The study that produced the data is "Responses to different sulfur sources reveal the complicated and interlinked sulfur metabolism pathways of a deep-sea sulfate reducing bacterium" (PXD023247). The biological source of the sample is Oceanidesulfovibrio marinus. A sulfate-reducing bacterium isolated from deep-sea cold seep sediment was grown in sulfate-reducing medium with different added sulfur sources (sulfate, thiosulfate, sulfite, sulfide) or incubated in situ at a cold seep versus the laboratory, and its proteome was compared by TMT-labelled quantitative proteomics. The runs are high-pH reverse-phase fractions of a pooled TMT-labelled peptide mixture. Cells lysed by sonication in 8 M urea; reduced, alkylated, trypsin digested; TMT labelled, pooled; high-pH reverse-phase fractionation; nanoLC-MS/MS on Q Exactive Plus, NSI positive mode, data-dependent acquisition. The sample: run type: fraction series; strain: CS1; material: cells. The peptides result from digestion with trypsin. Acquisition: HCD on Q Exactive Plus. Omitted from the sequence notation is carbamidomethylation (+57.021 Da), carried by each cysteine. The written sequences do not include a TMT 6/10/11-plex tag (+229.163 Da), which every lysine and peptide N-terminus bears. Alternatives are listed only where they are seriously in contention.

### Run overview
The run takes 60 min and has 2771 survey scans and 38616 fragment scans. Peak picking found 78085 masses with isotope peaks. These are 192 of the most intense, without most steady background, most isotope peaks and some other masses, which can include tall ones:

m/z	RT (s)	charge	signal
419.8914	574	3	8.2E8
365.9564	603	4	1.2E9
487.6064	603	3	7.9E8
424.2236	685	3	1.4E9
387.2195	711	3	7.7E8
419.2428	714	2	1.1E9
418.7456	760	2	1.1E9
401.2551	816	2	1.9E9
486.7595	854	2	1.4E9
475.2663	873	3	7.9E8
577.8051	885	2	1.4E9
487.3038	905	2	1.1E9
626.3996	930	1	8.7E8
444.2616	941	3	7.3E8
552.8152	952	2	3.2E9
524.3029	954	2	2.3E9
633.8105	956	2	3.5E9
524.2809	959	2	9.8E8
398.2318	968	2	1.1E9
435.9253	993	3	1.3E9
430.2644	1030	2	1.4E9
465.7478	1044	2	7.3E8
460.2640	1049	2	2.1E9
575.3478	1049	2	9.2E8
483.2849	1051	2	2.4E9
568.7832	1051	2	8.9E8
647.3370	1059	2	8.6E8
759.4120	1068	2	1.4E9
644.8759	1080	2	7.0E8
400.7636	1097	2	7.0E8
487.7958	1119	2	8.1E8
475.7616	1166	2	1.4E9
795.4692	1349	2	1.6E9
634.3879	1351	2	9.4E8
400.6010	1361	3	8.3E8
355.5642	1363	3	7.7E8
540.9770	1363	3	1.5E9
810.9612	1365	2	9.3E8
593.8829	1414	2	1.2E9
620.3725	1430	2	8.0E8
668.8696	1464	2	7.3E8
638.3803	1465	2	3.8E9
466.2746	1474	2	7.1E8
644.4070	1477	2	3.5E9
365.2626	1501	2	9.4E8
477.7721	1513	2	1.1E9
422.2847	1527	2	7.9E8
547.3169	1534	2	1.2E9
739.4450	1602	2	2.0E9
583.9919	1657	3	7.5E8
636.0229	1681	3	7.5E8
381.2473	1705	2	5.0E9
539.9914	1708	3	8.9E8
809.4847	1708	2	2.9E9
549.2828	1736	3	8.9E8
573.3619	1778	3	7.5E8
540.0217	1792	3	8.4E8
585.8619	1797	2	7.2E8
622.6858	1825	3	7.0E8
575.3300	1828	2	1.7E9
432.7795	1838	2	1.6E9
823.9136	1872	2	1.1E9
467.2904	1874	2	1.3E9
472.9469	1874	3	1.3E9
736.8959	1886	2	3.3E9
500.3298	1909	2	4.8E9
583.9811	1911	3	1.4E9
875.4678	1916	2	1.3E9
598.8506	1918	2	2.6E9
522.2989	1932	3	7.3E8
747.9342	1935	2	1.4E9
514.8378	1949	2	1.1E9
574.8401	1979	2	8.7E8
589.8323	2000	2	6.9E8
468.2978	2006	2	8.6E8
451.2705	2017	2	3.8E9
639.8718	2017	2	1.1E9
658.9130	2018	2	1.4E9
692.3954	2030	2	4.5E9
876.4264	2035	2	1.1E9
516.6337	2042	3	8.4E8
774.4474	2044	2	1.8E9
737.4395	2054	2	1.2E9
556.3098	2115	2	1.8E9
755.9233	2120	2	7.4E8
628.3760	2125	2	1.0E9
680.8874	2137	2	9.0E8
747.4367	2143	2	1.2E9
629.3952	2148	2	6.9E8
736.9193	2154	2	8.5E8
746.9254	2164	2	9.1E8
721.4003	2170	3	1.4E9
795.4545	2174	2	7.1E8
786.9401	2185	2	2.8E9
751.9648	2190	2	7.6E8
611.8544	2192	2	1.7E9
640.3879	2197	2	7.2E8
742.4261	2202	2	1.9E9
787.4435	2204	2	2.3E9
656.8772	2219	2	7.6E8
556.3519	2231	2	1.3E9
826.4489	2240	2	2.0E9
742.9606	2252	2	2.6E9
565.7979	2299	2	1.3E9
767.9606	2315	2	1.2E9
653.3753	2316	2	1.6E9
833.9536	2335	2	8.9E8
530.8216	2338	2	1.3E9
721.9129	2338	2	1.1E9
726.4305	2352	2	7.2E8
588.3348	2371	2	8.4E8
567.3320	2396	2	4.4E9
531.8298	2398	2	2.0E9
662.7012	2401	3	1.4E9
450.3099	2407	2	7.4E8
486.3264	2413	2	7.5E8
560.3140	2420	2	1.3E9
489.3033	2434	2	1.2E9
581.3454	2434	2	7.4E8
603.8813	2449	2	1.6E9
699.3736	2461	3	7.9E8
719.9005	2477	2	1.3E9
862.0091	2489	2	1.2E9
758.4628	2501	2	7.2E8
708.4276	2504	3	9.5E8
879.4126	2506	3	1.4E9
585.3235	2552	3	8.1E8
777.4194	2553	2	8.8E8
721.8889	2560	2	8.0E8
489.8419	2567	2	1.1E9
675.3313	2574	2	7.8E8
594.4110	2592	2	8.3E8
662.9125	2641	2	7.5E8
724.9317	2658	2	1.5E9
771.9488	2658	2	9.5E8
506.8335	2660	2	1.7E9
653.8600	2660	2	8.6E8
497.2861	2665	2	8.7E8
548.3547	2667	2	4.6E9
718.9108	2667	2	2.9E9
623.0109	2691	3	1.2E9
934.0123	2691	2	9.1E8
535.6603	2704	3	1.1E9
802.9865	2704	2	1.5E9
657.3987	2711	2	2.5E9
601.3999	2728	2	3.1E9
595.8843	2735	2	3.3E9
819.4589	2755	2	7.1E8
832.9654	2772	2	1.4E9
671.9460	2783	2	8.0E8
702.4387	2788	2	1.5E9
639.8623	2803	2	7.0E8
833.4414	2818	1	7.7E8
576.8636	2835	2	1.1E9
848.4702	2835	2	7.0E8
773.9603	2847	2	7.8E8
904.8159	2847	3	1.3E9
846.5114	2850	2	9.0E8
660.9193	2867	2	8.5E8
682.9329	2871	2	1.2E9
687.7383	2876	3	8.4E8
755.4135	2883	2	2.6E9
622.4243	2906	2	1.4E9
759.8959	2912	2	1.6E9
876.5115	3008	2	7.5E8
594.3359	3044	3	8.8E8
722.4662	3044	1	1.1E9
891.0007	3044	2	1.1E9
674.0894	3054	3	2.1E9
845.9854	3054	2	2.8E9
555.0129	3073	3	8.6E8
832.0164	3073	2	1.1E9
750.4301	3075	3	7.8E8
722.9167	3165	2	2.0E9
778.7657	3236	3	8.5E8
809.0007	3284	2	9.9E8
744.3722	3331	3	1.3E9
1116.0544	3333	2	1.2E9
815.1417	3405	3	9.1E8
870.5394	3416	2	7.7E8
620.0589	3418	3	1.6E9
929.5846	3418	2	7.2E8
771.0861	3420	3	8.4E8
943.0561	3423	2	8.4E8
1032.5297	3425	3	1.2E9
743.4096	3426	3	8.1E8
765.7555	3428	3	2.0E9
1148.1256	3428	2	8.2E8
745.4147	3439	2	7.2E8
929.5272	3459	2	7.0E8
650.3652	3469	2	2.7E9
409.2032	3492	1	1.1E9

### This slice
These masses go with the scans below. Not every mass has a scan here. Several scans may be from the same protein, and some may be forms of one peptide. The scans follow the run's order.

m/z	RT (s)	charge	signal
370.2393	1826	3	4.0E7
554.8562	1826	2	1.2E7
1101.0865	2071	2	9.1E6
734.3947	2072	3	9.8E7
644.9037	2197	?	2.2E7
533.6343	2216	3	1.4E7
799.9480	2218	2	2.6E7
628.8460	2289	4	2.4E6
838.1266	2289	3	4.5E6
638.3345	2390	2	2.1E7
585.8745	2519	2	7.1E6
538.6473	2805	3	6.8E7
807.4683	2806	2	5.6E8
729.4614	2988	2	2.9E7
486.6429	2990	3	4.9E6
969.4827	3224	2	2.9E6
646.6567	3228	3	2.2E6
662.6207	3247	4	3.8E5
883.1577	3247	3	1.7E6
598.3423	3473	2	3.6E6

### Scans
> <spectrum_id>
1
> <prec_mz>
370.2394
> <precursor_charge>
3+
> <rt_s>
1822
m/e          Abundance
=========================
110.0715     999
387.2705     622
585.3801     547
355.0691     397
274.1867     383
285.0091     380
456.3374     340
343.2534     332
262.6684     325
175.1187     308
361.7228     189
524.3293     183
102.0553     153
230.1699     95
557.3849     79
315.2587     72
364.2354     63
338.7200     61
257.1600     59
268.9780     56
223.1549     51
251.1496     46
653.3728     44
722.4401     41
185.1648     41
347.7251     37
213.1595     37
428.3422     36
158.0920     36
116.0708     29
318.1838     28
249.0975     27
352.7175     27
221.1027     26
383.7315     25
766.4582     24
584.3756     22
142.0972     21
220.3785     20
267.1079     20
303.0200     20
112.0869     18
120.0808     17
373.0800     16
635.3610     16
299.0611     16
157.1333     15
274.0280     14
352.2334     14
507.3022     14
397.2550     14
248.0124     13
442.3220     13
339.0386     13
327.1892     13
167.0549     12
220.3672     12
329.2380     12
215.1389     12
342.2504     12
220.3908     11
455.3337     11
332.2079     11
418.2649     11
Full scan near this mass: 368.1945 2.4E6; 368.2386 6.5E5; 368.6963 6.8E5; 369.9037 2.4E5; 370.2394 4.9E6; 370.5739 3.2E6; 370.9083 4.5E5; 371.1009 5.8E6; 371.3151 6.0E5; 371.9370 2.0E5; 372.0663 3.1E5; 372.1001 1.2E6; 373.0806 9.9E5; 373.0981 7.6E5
Best candidate: LLEHIVR
Certainty: 70%
Other candidates: LLEHLVR - 30%
The sequence fits with Ile and with Leu.
Protein: ATP-binding protein (E8L03_10125, A0ABX6NF95)
Annotation (top candidate): 102.0553 imm E, 110.0715 imm H, 112.0869 imm R-NH3, 158.0920 y1-NH3, 175.1187 y1, 185.1648 int. IV-CO, 213.1595 int. IV, 223.1549 int. HI-CO, 230.1699 intact tag, 249.0975 int. EH-H2O, 251.1496 int. HI, 257.1600 y2-NH3, 262.6684 y4++, 267.1079 int. EH, 274.1867 y2, 315.2587 a1, 318.1838 y5-H2O++, 327.1892 y5++, 343.2534 b1, 352.7175 b4-H2O++, 361.7228 b4++, 364.2354 p-H2O+++, 383.7315 y6++, 387.2705 y3, 418.2649 b5++, 428.3422 a2, 456.3374 b2, 507.3022 y4-NH3, 524.3293 y4, 557.3849 a3, 585.3801 b3, 635.3610 y5-H2O, 653.3728 y5, 722.4401 b4, 766.4582 y6

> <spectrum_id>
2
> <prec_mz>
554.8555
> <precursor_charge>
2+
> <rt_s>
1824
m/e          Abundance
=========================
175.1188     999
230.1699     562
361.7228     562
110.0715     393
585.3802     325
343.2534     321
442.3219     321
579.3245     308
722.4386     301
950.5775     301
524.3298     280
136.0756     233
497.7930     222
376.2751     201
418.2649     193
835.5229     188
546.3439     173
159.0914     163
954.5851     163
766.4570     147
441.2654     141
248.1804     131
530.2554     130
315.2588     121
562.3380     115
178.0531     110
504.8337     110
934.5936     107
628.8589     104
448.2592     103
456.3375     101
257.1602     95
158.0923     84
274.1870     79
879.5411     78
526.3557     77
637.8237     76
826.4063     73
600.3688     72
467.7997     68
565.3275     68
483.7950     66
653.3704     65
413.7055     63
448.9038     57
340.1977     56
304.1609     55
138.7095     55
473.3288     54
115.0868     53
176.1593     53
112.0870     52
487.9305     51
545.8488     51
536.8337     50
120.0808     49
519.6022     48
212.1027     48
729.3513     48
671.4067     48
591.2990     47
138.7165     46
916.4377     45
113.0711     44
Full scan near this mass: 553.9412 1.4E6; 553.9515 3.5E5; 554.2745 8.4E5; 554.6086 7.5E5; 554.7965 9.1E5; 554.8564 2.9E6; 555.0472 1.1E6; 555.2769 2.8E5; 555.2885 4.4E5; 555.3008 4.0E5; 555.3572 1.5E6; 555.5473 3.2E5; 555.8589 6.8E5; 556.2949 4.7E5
Best candidate: LLEHIVR
Certainty: 70%
Other candidates: LLEHLVR - 30%
The sequence fits with Ile and with Leu.
Protein: ATP-binding protein (E8L03_10125, A0ABX6NF95)
Annotation (top candidate): 110.0715 imm H, 112.0870 imm R-NH3, 158.0923 y1-NH3, 175.1188 y1, 230.1699 intact tag, 257.1602 y2-NH3, 274.1870 y2, 315.2588 a1, 343.2534 b1, 361.7228 b4++, 418.2649 b5++, 456.3375 b2, 467.7997 b6++, 524.3298 y4, 545.8488 p-H2O++, 546.3439 p-NH3++, 585.3802 b3, 653.3704 y5, 722.4386 b4, 766.4570 y6, 835.5229 b5, 934.5936 b6

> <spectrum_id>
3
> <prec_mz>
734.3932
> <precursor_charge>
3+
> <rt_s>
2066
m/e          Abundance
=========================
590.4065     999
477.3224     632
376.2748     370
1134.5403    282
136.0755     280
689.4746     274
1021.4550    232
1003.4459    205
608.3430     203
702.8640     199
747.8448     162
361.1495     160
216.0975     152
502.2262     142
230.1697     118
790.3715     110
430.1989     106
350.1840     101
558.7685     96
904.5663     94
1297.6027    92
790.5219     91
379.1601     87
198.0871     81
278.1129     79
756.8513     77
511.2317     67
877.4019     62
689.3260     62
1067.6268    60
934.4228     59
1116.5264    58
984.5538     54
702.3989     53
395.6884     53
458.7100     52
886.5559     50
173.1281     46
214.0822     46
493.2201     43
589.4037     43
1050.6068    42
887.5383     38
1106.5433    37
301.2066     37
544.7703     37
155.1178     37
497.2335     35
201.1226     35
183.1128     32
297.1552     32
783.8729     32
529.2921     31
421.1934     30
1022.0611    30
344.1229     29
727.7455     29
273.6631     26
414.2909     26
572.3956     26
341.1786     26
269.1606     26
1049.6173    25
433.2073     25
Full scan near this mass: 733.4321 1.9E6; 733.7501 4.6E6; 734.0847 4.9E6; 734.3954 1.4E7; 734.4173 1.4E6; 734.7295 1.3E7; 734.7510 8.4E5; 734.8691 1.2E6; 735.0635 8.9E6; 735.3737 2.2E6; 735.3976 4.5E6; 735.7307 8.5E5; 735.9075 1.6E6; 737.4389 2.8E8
Best candidate: ANNCTSGSIYNTVITK
Certainty: 99%
Other candidates: none close
Protein: CTP synthase (pyrG, A0A6P1ZC07)
Annotation: 136.0755 imm Y, 173.1281 int. SI-CO, 183.1128 int. SI-H2O, 198.0871 int. NT-H2O, 201.1226 int. SI, 216.0975 int. NT, 230.1697 intact tag, 278.1129 int. YN, 301.2066 b1, 361.1495 int. YNT-H2O, 376.2748 y1, 379.1601 int. YNT, 477.3224 y2, 529.2921 b3, 572.3956 y3-H2O, 590.4065 y3, 689.3260 b4, 689.4746 y4, 790.3715 b5, 790.5219 y5, 877.4019 b6, 886.5559 y6-H2O, 887.5383 y6-NH3, 904.5663 y6, 934.4228 b7, 1003.4459 b8-H2O, 1021.4550 b8, 1049.6173 y7-H2O, 1050.6068 y7-NH3, 1067.6268 y7, 1106.5433 a9, 1116.5264 b9-H2O, 1134.5403 b9, 1297.6027 b10

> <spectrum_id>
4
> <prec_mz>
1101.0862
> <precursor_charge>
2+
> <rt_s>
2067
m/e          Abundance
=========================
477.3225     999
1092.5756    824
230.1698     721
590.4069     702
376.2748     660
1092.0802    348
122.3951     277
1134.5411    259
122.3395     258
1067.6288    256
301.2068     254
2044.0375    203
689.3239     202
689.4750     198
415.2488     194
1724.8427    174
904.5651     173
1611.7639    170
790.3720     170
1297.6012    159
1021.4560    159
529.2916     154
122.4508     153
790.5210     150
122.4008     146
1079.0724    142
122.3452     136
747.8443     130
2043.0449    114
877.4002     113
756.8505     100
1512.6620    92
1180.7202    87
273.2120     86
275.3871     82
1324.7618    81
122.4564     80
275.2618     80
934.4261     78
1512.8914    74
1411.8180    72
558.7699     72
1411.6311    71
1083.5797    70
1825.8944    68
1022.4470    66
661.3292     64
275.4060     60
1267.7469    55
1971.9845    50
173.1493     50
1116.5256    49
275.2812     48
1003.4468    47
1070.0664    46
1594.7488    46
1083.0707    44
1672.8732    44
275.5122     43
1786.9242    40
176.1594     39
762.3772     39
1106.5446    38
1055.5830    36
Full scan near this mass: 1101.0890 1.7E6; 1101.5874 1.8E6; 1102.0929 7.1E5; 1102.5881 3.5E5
The same neutral mass as scan 3, in a different charge state and at about the same time. Recurring here: scan 3's b10, y1, y2, y3, y4, y5, y6 and y7.
Best candidate: ANNCTSGSIYNTVITK
Certainty: 99%
Other candidates: none close
Protein: CTP synthase (pyrG, A0A6P1ZC07)
Annotation: 230.1698 intact tag, 273.2120 a1, 301.2068 b1, 376.2748 y1, 415.2488 b2, 477.3225 y2, 529.2916 b3, 590.4069 y3, 661.3292 a4, 689.3239 b4, 689.4750 y4, 762.3772 a5, 790.3720 b5, 790.5210 y5, 877.4002 b6, 904.5651 y6, 934.4261 b7, 1003.4468 b8-H2O, 1021.4560 b8, 1067.6288 y7, 1092.0802 p-H2O++, 1092.5756 p-NH3++, 1106.5446 a9, 1116.5256 b9-H2O, 1134.5411 b9, 1180.7202 y8, 1267.7469 y9, 1297.6012 b10, 1324.7618 y10, 1411.6311 b11, 1594.7488 b13-NH3, 1611.7639 b13, 1672.8732 y13, 1724.8427 b14, 1786.9242 y14, 1825.8944 b15

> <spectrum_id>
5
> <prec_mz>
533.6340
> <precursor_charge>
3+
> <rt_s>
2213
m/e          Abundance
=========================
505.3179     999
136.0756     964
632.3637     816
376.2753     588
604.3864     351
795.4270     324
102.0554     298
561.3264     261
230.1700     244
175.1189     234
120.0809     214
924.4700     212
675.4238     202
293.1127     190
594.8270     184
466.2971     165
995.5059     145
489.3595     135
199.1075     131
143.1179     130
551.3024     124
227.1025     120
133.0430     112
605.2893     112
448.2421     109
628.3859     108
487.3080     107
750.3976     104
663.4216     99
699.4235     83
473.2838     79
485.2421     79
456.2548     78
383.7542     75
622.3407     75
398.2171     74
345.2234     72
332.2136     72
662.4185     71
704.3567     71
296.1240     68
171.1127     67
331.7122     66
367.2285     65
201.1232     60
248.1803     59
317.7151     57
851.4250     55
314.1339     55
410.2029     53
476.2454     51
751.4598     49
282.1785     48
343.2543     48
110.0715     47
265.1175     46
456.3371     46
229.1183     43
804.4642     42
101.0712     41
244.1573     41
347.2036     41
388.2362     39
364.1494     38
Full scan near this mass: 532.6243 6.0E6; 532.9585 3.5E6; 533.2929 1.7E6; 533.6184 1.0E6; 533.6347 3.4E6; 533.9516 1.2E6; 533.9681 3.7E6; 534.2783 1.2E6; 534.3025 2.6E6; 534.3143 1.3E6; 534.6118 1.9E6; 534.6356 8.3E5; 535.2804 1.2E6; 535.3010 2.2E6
Best candidate: SMLAYEAVEK
Certainty: 99%
Other candidates: none close
Protein: SDR family oxidoreductase (E8L03_01530, A0ABX6NAR6)
Annotation: 102.0554 imm E, 136.0756 imm Y, 143.1179 int. AV-CO, 171.1127 int. AV, 201.1232 int. VE-CO, 229.1183 int. VE, 230.1700 intact tag, 244.1573 y2-H2O++, 265.1175 int. YE-CO, 293.1127 int. YE, 364.1494 int. AYE, 376.2753 y1, 448.2421 b2, 487.3080 y2-H2O, 505.3179 y2, 561.3264 b3, 604.3864 y3, 632.3637 b4, 675.4238 y4, 795.4270 b5, 804.4642 y5, 924.4700 b6, 995.5059 b7

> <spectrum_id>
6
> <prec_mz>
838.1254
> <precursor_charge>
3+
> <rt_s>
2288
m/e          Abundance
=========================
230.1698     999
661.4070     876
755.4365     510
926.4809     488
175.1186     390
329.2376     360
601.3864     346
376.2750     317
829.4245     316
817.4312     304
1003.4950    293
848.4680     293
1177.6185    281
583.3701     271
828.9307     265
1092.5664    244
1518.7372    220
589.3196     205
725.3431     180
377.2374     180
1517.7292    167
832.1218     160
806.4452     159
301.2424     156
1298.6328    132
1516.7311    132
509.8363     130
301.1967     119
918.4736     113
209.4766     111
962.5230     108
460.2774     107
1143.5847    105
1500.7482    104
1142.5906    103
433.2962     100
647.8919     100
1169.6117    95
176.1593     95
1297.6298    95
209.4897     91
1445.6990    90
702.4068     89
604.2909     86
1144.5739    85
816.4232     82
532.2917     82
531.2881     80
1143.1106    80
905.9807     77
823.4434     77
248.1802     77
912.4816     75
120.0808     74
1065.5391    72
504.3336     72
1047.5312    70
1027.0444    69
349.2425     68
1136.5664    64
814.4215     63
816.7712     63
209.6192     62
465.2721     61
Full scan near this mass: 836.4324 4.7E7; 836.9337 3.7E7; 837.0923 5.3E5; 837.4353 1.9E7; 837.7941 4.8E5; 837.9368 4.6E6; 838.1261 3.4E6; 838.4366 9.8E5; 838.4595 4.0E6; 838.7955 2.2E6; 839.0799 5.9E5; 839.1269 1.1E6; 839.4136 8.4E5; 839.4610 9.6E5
Best candidate: VMELDADSQEFKPSTK
Certainty: 99%
Other candidates: none close
Protein: CTP synthase (pyrG, A0A6P1ZC07)
Annotation: 120.0808 imm F, 230.1698 intact tag, 301.2424 a1, 329.2376 b1, 376.2750 y1, 460.2774 b2, 509.8363 y5++, 583.3701 y6++, 589.3196 b3, 647.8919 y7++, 661.4070 y4, 702.4068 b4, 755.4365 y9++, 817.4312 b5, 832.1218 p-H2O+++, 848.4680 y11++, 905.9807 y12++, 926.4809 b12++, 962.5230 y13++, 1003.4950 b7, 1027.0444 y14++, 1092.5664 y15++

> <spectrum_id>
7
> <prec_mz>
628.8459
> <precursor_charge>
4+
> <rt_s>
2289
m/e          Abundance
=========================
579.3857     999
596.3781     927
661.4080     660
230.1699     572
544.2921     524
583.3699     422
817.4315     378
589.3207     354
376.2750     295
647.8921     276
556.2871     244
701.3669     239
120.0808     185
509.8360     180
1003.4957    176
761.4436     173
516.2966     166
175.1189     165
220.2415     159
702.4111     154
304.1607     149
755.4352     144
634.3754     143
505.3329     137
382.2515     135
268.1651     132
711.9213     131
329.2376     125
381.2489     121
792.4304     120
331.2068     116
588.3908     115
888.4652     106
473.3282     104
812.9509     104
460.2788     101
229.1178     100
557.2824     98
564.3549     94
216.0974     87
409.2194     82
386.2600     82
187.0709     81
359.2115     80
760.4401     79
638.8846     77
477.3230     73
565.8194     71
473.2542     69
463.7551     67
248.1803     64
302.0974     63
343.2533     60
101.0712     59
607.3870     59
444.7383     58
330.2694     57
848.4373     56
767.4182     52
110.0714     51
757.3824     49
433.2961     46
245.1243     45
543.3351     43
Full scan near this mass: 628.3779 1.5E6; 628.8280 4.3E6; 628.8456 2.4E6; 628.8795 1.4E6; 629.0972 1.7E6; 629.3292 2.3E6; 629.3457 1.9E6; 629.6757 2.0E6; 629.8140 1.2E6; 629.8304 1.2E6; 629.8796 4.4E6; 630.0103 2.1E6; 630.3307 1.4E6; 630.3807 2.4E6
Same neutral mass as scan 6, at another charge and at about the same time. Shared peaks include scan 6's b5, b7, y1, y4, y5++, y6++, y7++ and y9++.
Best candidate: VMELDADSQEFKPSTK
Certainty: 99%
Other candidates: none close
Protein: CTP synthase (pyrG, A0A6P1ZC07)
Annotation: 101.0712 imm Q, 120.0808 imm F, 230.1699 intact tag, 302.0974 int. DAD, 329.2376 b1, 331.2068 y4++, 376.2750 y1, 460.2788 b2, 477.3230 y2, 509.8360 y5++, 564.3549 y3, 583.3699 y6++, 589.3207 b3, 634.3754 int. EFK, 638.8846 y7-H2O++, 647.8921 y7++, 661.4080 y4, 702.4111 b4, 711.9213 y8++, 755.4352 y9++, 812.9509 y10++, 817.4315 b5, 888.4652 b6, 1003.4957 b7

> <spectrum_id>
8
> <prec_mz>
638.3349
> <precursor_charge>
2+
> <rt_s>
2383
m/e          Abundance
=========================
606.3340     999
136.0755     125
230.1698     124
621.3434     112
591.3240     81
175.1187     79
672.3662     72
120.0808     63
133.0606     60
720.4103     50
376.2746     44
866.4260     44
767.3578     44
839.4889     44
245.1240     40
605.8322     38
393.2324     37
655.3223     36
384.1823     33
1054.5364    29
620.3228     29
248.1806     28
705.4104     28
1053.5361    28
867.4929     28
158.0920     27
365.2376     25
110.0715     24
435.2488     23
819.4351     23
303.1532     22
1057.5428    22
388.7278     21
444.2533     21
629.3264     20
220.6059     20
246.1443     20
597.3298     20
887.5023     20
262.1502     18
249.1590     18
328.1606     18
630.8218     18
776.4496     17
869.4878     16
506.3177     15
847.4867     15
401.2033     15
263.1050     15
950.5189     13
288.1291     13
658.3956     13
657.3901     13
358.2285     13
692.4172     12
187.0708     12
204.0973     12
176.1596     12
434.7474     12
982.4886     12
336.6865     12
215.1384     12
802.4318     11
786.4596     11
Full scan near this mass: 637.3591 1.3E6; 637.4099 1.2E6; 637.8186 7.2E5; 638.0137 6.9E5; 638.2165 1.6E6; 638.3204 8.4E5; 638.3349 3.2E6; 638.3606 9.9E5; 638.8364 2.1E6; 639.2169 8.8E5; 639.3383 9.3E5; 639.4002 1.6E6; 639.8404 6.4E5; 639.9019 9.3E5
Best candidate: YLDVFM[Oxidation]SR
Certainty: 99%
Other candidates: none close
Protein: CTP synthase (pyrG, A0A6P1ZC07)
Annotation: 120.0808 imm F, 136.0755 imm Y, 158.0920 y1-NH3, 175.1187 y1, 230.1698 intact tag, 245.1240 y2-NH3, 262.1502 y2, 328.1606 y5++, 365.2376 a1, 393.2324 b1, 506.3177 b2, 591.3240 y5-CH4SO, 606.3340 p-CH4SO++, 621.3434 b3, 629.3264 p-H2O++, 655.3223 y5, 692.4172 a4, 720.4103 b4, 819.4351 y7-CH4SO, 950.5189 b6-CH4SO

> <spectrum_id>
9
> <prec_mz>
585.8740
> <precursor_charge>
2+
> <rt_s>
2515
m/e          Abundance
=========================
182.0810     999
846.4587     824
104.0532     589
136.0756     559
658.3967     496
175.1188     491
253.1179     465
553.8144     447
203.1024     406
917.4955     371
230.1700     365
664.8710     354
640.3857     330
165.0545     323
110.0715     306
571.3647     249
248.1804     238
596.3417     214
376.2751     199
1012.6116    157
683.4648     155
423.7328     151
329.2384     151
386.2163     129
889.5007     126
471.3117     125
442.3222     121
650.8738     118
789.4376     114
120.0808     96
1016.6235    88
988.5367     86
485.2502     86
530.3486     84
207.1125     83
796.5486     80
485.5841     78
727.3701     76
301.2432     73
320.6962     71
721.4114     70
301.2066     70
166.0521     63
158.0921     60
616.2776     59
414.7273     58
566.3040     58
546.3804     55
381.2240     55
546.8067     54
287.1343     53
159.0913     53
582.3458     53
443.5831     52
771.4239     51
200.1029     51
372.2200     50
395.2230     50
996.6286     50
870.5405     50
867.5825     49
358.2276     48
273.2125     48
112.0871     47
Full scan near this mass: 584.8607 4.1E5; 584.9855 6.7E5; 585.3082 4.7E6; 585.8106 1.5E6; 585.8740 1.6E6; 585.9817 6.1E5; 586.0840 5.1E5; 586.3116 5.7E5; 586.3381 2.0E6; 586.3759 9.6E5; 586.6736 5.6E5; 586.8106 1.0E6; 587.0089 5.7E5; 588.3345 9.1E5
Best candidate: AGILVLAER
Certainty: 90%
Other candidates: none close
Protein: ATP-binding protein (E8L03_10125, A0ABX6NF95)
Annotation: 112.0871 imm R-NH3, 158.0921 y1-NH3, 175.1188 y1, 230.1700 intact tag, 273.2125 a1, 287.1343 y2-NH3, 301.2066 b1, 358.2276 b2, 471.3117 b3, 683.4648 b5, 796.5486 b6, 867.5825 b7, 870.5405 y8, 996.6286 b8

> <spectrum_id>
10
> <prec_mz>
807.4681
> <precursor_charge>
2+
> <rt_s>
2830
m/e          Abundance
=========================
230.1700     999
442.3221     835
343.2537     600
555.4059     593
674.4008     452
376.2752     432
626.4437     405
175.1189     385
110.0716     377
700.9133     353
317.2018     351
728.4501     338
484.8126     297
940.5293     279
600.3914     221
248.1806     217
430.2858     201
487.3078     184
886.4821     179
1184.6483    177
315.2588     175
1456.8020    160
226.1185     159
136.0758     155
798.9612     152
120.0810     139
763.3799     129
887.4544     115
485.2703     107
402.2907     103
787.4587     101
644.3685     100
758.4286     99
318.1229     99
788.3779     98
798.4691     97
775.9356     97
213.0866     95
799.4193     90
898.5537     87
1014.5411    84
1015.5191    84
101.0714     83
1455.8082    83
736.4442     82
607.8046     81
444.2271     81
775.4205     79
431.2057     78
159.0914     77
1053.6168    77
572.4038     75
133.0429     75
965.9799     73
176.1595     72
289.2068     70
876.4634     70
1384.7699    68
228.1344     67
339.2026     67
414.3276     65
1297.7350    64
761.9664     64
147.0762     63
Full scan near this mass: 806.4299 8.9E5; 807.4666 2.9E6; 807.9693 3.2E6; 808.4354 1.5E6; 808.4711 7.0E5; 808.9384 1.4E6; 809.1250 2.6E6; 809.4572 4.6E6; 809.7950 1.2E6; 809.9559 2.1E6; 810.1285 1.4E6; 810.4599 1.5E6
Best candidate: SIGIQPDIILCR
Certainty: 99%
Other candidates: none close
Protein: CTP synthase (pyrG, A0A6P1ZC07)
Annotation: 101.0714 imm Q, 133.0429 imm C(cam), 175.1189 y1, 230.1700 intact tag, 289.2068 a1, 317.2018 b1, 318.1229 y2-NH3, 339.2026 int. IQP, 402.2907 a2, 430.2858 b2, 431.2057 y3-NH3, 487.3078 b3, 600.3914 b4, 674.4008 y5, 728.4501 b5, 886.4821 y7, 940.5293 b7, 1014.5411 y8, 1053.6168 b8, 1184.6483 y10, 1297.7350 y11

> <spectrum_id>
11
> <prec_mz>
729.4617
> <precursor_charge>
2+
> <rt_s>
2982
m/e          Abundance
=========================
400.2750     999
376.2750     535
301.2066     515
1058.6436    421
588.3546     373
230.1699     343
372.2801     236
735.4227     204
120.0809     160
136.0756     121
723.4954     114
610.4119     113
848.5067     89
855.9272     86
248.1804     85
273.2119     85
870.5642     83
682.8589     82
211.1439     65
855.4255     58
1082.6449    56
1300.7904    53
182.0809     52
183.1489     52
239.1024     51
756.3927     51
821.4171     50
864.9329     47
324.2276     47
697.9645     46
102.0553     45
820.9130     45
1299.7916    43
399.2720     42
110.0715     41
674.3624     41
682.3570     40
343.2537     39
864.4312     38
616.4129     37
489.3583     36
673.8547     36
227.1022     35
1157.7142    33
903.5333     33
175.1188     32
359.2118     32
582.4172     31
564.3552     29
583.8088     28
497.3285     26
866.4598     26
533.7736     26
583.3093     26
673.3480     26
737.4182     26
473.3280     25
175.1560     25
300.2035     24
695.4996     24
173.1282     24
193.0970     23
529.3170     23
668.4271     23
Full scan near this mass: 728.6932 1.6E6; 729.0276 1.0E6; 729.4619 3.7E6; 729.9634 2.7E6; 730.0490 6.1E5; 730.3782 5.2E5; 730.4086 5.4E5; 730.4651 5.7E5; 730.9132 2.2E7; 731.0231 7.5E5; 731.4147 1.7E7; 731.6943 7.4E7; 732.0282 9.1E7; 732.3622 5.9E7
Best candidate: AVPIIFPDK
Certainty: 99%
Other candidates: none close
Protein: Uncharacterized protein (E8L03_10370, A0ABX6NFD8)
Annotation: 120.0809 imm F, 183.1489 int. PI-CO, 211.1439 int. PI, 230.1699 intact tag, 273.2119 a1, 301.2066 b1, 324.2276 int. PII, 359.2118 y4-H2O++, 372.2801 a2, 376.2750 y1, 400.2750 b2, 497.3285 b3, 582.4172 a4, 588.3546 y3, 610.4119 b4, 695.4996 a5, 723.4954 b5, 735.4227 y4, 848.5067 y5, 870.5642 b6, 1058.6436 y7, 1082.6449 b8, 1157.7142 y8

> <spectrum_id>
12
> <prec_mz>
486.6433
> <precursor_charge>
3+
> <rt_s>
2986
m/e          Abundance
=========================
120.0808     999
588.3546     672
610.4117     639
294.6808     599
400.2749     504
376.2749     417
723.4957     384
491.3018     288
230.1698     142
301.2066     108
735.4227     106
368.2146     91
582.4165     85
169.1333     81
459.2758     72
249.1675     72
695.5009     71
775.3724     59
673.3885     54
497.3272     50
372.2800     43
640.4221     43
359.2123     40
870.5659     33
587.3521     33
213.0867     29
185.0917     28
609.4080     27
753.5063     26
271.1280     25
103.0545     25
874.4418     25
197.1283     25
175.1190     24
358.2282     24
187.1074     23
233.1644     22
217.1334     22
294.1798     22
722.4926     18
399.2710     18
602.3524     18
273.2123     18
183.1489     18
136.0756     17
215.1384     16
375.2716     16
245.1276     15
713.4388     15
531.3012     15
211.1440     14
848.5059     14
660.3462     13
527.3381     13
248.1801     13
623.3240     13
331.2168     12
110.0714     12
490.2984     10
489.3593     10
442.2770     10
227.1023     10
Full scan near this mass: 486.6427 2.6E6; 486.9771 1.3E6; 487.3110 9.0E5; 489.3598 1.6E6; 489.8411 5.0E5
Same neutral mass as scan 11, in a different charge state and at about the same time. Recurring here: scan 11's b3, b4, b5, b6, y1, y3, y4 and y5.
Best candidate: AVPIIFPDK
Certainty: 99%
Other candidates: none close
Protein: Uncharacterized protein (E8L03_10370, A0ABX6NFD8)
Annotation: 120.0808 imm F, 169.1333 int. VP-CO, 183.1489 int. PI-CO, 185.0917 int. PD-CO, 197.1283 int. VP, 211.1440 int. PI, 213.0867 int. PD, 217.1334 int. FP-CO, 230.1698 intact tag, 245.1276 int. FP, 273.2123 a1, 294.6808 y3++, 301.2066 b1, 359.2123 y4-H2O++, 368.2146 y4++, 372.2800 a2, 376.2749 y1, 400.2749 b2, 491.3018 y2, 497.3272 b3, 582.4165 a4, 588.3546 y3, 610.4117 b4, 695.5009 a5, 723.4957 b5, 735.4227 y4, 848.5059 y5, 870.5659 b6

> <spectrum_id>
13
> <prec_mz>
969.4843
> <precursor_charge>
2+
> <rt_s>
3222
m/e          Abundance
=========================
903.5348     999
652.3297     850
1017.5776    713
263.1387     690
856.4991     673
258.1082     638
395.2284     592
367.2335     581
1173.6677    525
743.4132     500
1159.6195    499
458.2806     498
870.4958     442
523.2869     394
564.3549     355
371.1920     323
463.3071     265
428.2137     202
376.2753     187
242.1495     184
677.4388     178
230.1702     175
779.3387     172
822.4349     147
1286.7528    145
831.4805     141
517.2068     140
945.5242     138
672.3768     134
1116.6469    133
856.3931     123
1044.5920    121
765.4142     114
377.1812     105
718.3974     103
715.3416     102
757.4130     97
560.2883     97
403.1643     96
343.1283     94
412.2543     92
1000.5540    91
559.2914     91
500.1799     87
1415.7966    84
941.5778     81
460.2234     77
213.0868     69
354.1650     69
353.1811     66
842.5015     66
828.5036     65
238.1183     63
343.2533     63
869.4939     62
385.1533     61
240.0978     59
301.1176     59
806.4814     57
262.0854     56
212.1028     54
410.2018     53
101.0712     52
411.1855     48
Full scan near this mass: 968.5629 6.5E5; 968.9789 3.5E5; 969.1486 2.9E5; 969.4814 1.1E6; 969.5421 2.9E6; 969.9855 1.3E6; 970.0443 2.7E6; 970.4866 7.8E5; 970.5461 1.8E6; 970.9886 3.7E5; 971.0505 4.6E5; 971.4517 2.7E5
Best candidate: LDPYINVDPGTM[Oxidation]NPF
Certainty: 95%
Other candidates: none close
Protein: CTP synthase (pyrG, A0A6P1ZC07)
Annotation: 230.1702 intact tag, 263.1387 y2, 343.2533 b1, 377.1812 y3, 458.2806 b2, 715.3416 y7-CH4SO, 718.3974 b4, 779.3387 y7, 831.4805 b5, 945.5242 b6, 1044.5920 b7, 1159.6195 b8

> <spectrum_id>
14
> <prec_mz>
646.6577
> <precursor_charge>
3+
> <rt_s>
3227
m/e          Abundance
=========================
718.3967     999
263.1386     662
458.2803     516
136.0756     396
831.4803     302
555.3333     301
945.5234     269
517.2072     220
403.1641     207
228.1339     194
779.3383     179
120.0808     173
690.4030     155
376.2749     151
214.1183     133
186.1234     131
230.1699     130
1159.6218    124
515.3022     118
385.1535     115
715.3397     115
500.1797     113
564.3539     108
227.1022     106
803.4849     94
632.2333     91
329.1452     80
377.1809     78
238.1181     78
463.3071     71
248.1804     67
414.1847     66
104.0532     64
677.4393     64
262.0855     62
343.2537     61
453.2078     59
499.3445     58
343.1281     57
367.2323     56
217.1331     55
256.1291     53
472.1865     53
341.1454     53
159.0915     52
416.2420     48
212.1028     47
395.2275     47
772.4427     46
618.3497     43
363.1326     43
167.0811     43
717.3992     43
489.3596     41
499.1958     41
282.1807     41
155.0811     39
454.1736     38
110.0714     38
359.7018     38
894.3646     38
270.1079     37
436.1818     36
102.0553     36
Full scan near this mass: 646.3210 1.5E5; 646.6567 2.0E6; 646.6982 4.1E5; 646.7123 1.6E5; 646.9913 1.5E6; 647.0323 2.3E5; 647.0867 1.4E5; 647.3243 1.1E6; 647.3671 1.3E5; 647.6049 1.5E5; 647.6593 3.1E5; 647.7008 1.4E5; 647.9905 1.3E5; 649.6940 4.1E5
The same neutral mass as scan 13, in a different charge state and at about the same time. The peaks in common include that scan's b2, b4, b5, b6, b8, y2, y3 and y7.
Best candidate: LDPYINVDPGTM[Oxidation]NPF
Certainty: 95%
Other candidates: none close
Protein: CTP synthase (pyrG, A0A6P1ZC07)
Annotation: 104.0532 imm M, 120.0808 imm F, 136.0756 imm Y, 155.0811 int. PG, 186.1234 int. NV-CO, 212.1028 int. NP, 214.1183 int. NV, 228.1339 int. IN, 230.1699 intact tag, 238.1181 int. PGT-H2O, 256.1291 int. PGT, 262.0855 int. M[Oxidation]N, 263.1386 y2, 270.1079 int. DPG, 329.1452 int. NVD, 343.2537 b1, 363.1326 int. TM[Oxidation]N, 377.1809 y3, 403.1641 int. PGTM[Oxidation], 458.2803 b2, 517.2072 int. PGTM[Oxidation]N, 555.3333 b3, 690.4030 a4, 715.3397 y7-CH4SO, 718.3967 b4, 779.3383 y7, 803.4849 a5, 831.4803 b5, 894.3646 y8, 945.5234 b6, 1159.6218 b8

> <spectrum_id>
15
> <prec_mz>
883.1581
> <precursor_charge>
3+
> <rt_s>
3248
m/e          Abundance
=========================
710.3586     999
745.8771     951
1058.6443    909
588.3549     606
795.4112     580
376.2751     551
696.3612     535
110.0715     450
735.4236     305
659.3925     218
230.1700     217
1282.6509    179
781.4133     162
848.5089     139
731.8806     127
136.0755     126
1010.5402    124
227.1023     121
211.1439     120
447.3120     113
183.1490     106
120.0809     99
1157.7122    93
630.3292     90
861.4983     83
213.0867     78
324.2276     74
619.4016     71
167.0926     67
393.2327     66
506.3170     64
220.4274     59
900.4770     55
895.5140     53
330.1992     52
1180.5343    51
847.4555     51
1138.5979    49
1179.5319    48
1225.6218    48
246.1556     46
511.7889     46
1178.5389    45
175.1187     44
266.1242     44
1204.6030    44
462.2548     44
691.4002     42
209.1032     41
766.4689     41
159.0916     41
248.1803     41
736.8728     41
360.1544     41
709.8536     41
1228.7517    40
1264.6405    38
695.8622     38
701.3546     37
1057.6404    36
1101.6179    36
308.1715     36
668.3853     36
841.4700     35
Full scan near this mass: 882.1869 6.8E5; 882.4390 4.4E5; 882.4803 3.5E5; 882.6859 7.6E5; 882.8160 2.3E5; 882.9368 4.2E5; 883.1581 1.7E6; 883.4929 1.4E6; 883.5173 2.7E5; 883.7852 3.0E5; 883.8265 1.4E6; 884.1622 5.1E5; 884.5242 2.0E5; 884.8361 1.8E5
Relative to scan 11, this peptide measures about 1189.54 Da heavier. Shared peaks include scan 11's y1, y3, y4, y5, y7 and y8.
Best candidate: YIIFEDQSGHAVPIIFPDK
Certainty: 99%
Other candidates: none close
Protein: Uncharacterized protein (E8L03_10370, A0ABX6NFD8)
Annotation: 110.0715 imm H, 120.0809 imm F, 136.0755 imm Y, 183.1490 int. PI-CO, 209.1032 int. HA, 211.1439 int. PI, 213.0867 int. PD, 230.1700 intact tag, 246.1556 y2++, 266.1242 int. GHA, 308.1715 int. HAV, 324.2276 int. PII, 360.1544 int. FPD, 376.2751 y1, 393.2327 b1, 506.3170 b2, 588.3549 y3, 619.4016 b3, 701.3546 b10-H2O++, 710.3586 b10++, 735.4236 y4, 736.8728 b11-H2O++, 745.8771 b11++, 766.4689 b4, 795.4112 b12++, 848.5089 y5, 895.5140 b5, 900.4770 b14++, 1010.5402 b6, 1058.6443 y7, 1138.5979 b7, 1157.7122 y8, 1225.6218 b8, 1228.7517 y9, 1264.6405 b9-H2O, 1282.6509 b9

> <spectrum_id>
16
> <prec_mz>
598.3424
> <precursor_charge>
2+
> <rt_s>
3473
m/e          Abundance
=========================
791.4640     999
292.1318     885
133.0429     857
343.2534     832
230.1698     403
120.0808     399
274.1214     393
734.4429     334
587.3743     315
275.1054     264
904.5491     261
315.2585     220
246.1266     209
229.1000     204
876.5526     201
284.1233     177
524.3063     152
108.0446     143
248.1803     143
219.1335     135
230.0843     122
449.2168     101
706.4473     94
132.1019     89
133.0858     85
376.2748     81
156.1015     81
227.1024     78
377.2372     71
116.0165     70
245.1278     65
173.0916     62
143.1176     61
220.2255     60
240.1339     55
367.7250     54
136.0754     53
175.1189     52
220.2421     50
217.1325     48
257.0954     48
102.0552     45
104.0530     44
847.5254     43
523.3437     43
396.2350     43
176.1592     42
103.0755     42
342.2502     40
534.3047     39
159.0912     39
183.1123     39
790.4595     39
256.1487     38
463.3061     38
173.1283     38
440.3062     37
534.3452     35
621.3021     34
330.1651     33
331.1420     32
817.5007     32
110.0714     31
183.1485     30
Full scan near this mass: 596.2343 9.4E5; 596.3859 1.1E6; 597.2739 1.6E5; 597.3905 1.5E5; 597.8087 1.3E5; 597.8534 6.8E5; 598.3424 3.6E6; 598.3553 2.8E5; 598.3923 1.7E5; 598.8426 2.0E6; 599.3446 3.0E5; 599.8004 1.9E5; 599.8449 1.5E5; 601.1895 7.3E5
Best candidate: IPFFGICL
Certainty: 99%
Other candidates: none close
Protein: CTP synthase (pyrG, A0A6P1ZC07)
Annotation: 120.0808 imm F, 132.1019 y1, 133.0429 imm C(cam), 217.1325 int. PF-CO, 230.1698 intact tag, 245.1278 int. PF, 274.1214 y2-H2O, 292.1318 y2, 315.2585 a1, 331.1420 int. GIC, 343.2534 b1, 440.3062 b2, 449.2168 int. PFFG, 587.3743 b3, 706.4473 a4, 734.4429 b4, 791.4640 b5, 876.5526 a6, 904.5491 b6

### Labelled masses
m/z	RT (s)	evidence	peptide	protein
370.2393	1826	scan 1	LLEHIVR (I or L uncertain)	ATP-binding protein (A0ABX6NF95)
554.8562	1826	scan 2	LLEHIVR (I or L uncertain)	ATP-binding protein (A0ABX6NF95)
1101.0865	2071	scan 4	ANNCTSGSIYNTVITK	pyrG
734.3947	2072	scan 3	ANNCTSGSIYNTVITK	pyrG
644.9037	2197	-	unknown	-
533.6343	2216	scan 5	SMLAYEAVEK	SDR family oxidoreductase (A0ABX6NAR6)
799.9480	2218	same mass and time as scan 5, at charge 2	SMLAYEAVEK	SDR family oxidoreductase (A0ABX6NAR6)
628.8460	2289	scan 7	VMELDADSQEFKPSTK	pyrG
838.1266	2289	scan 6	VMELDADSQEFKPSTK	pyrG
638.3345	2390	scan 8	YLDVFM[Oxidation]SR	pyrG
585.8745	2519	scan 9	AGILVLAER	ATP-binding protein (A0ABX6NF95)
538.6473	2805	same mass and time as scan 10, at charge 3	SIGIQPDIILCR	pyrG
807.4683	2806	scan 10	SIGIQPDIILCR	pyrG
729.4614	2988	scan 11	AVPIIFPDK	Uncharacterized protein (A0ABX6NFD8)
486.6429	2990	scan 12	AVPIIFPDK	Uncharacterized protein (A0ABX6NFD8)
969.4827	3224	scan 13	LDPYINVDPGTM[Oxidation]NPF	pyrG
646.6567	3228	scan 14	LDPYINVDPGTM[Oxidation]NPF	pyrG
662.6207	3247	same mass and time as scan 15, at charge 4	YIIFEDQSGHAVPIIFPDK	Uncharacterized protein (A0ABX6NFD8)
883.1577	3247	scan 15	YIIFEDQSGHAVPIIFPDK	Uncharacterized protein (A0ABX6NFD8)
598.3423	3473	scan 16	IPFFGICL	pyrG

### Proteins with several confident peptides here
- Scans 1, 2 and 9: 2 peptides of ATP-binding protein (E8L03_10125, A0ABX6NF95). These scans cover residues 51-57 and 179-187 of its 414 residues.
- Scans 3, 4, 6, 7, 8, 10, 13, 14 and 16: 6 peptides of CTP synthase (pyrG, A0A6P1ZC07). These scans cover residues 41-55, 79-102, 201-212, 375-382 and 395-410 of its 543 residues.
- Scans 11, 12 and 15: 2 peptides of Uncharacterized protein (E8L03_10370, A0ABX6NFD8). These scans cover residues 3-21 of its 78 residues.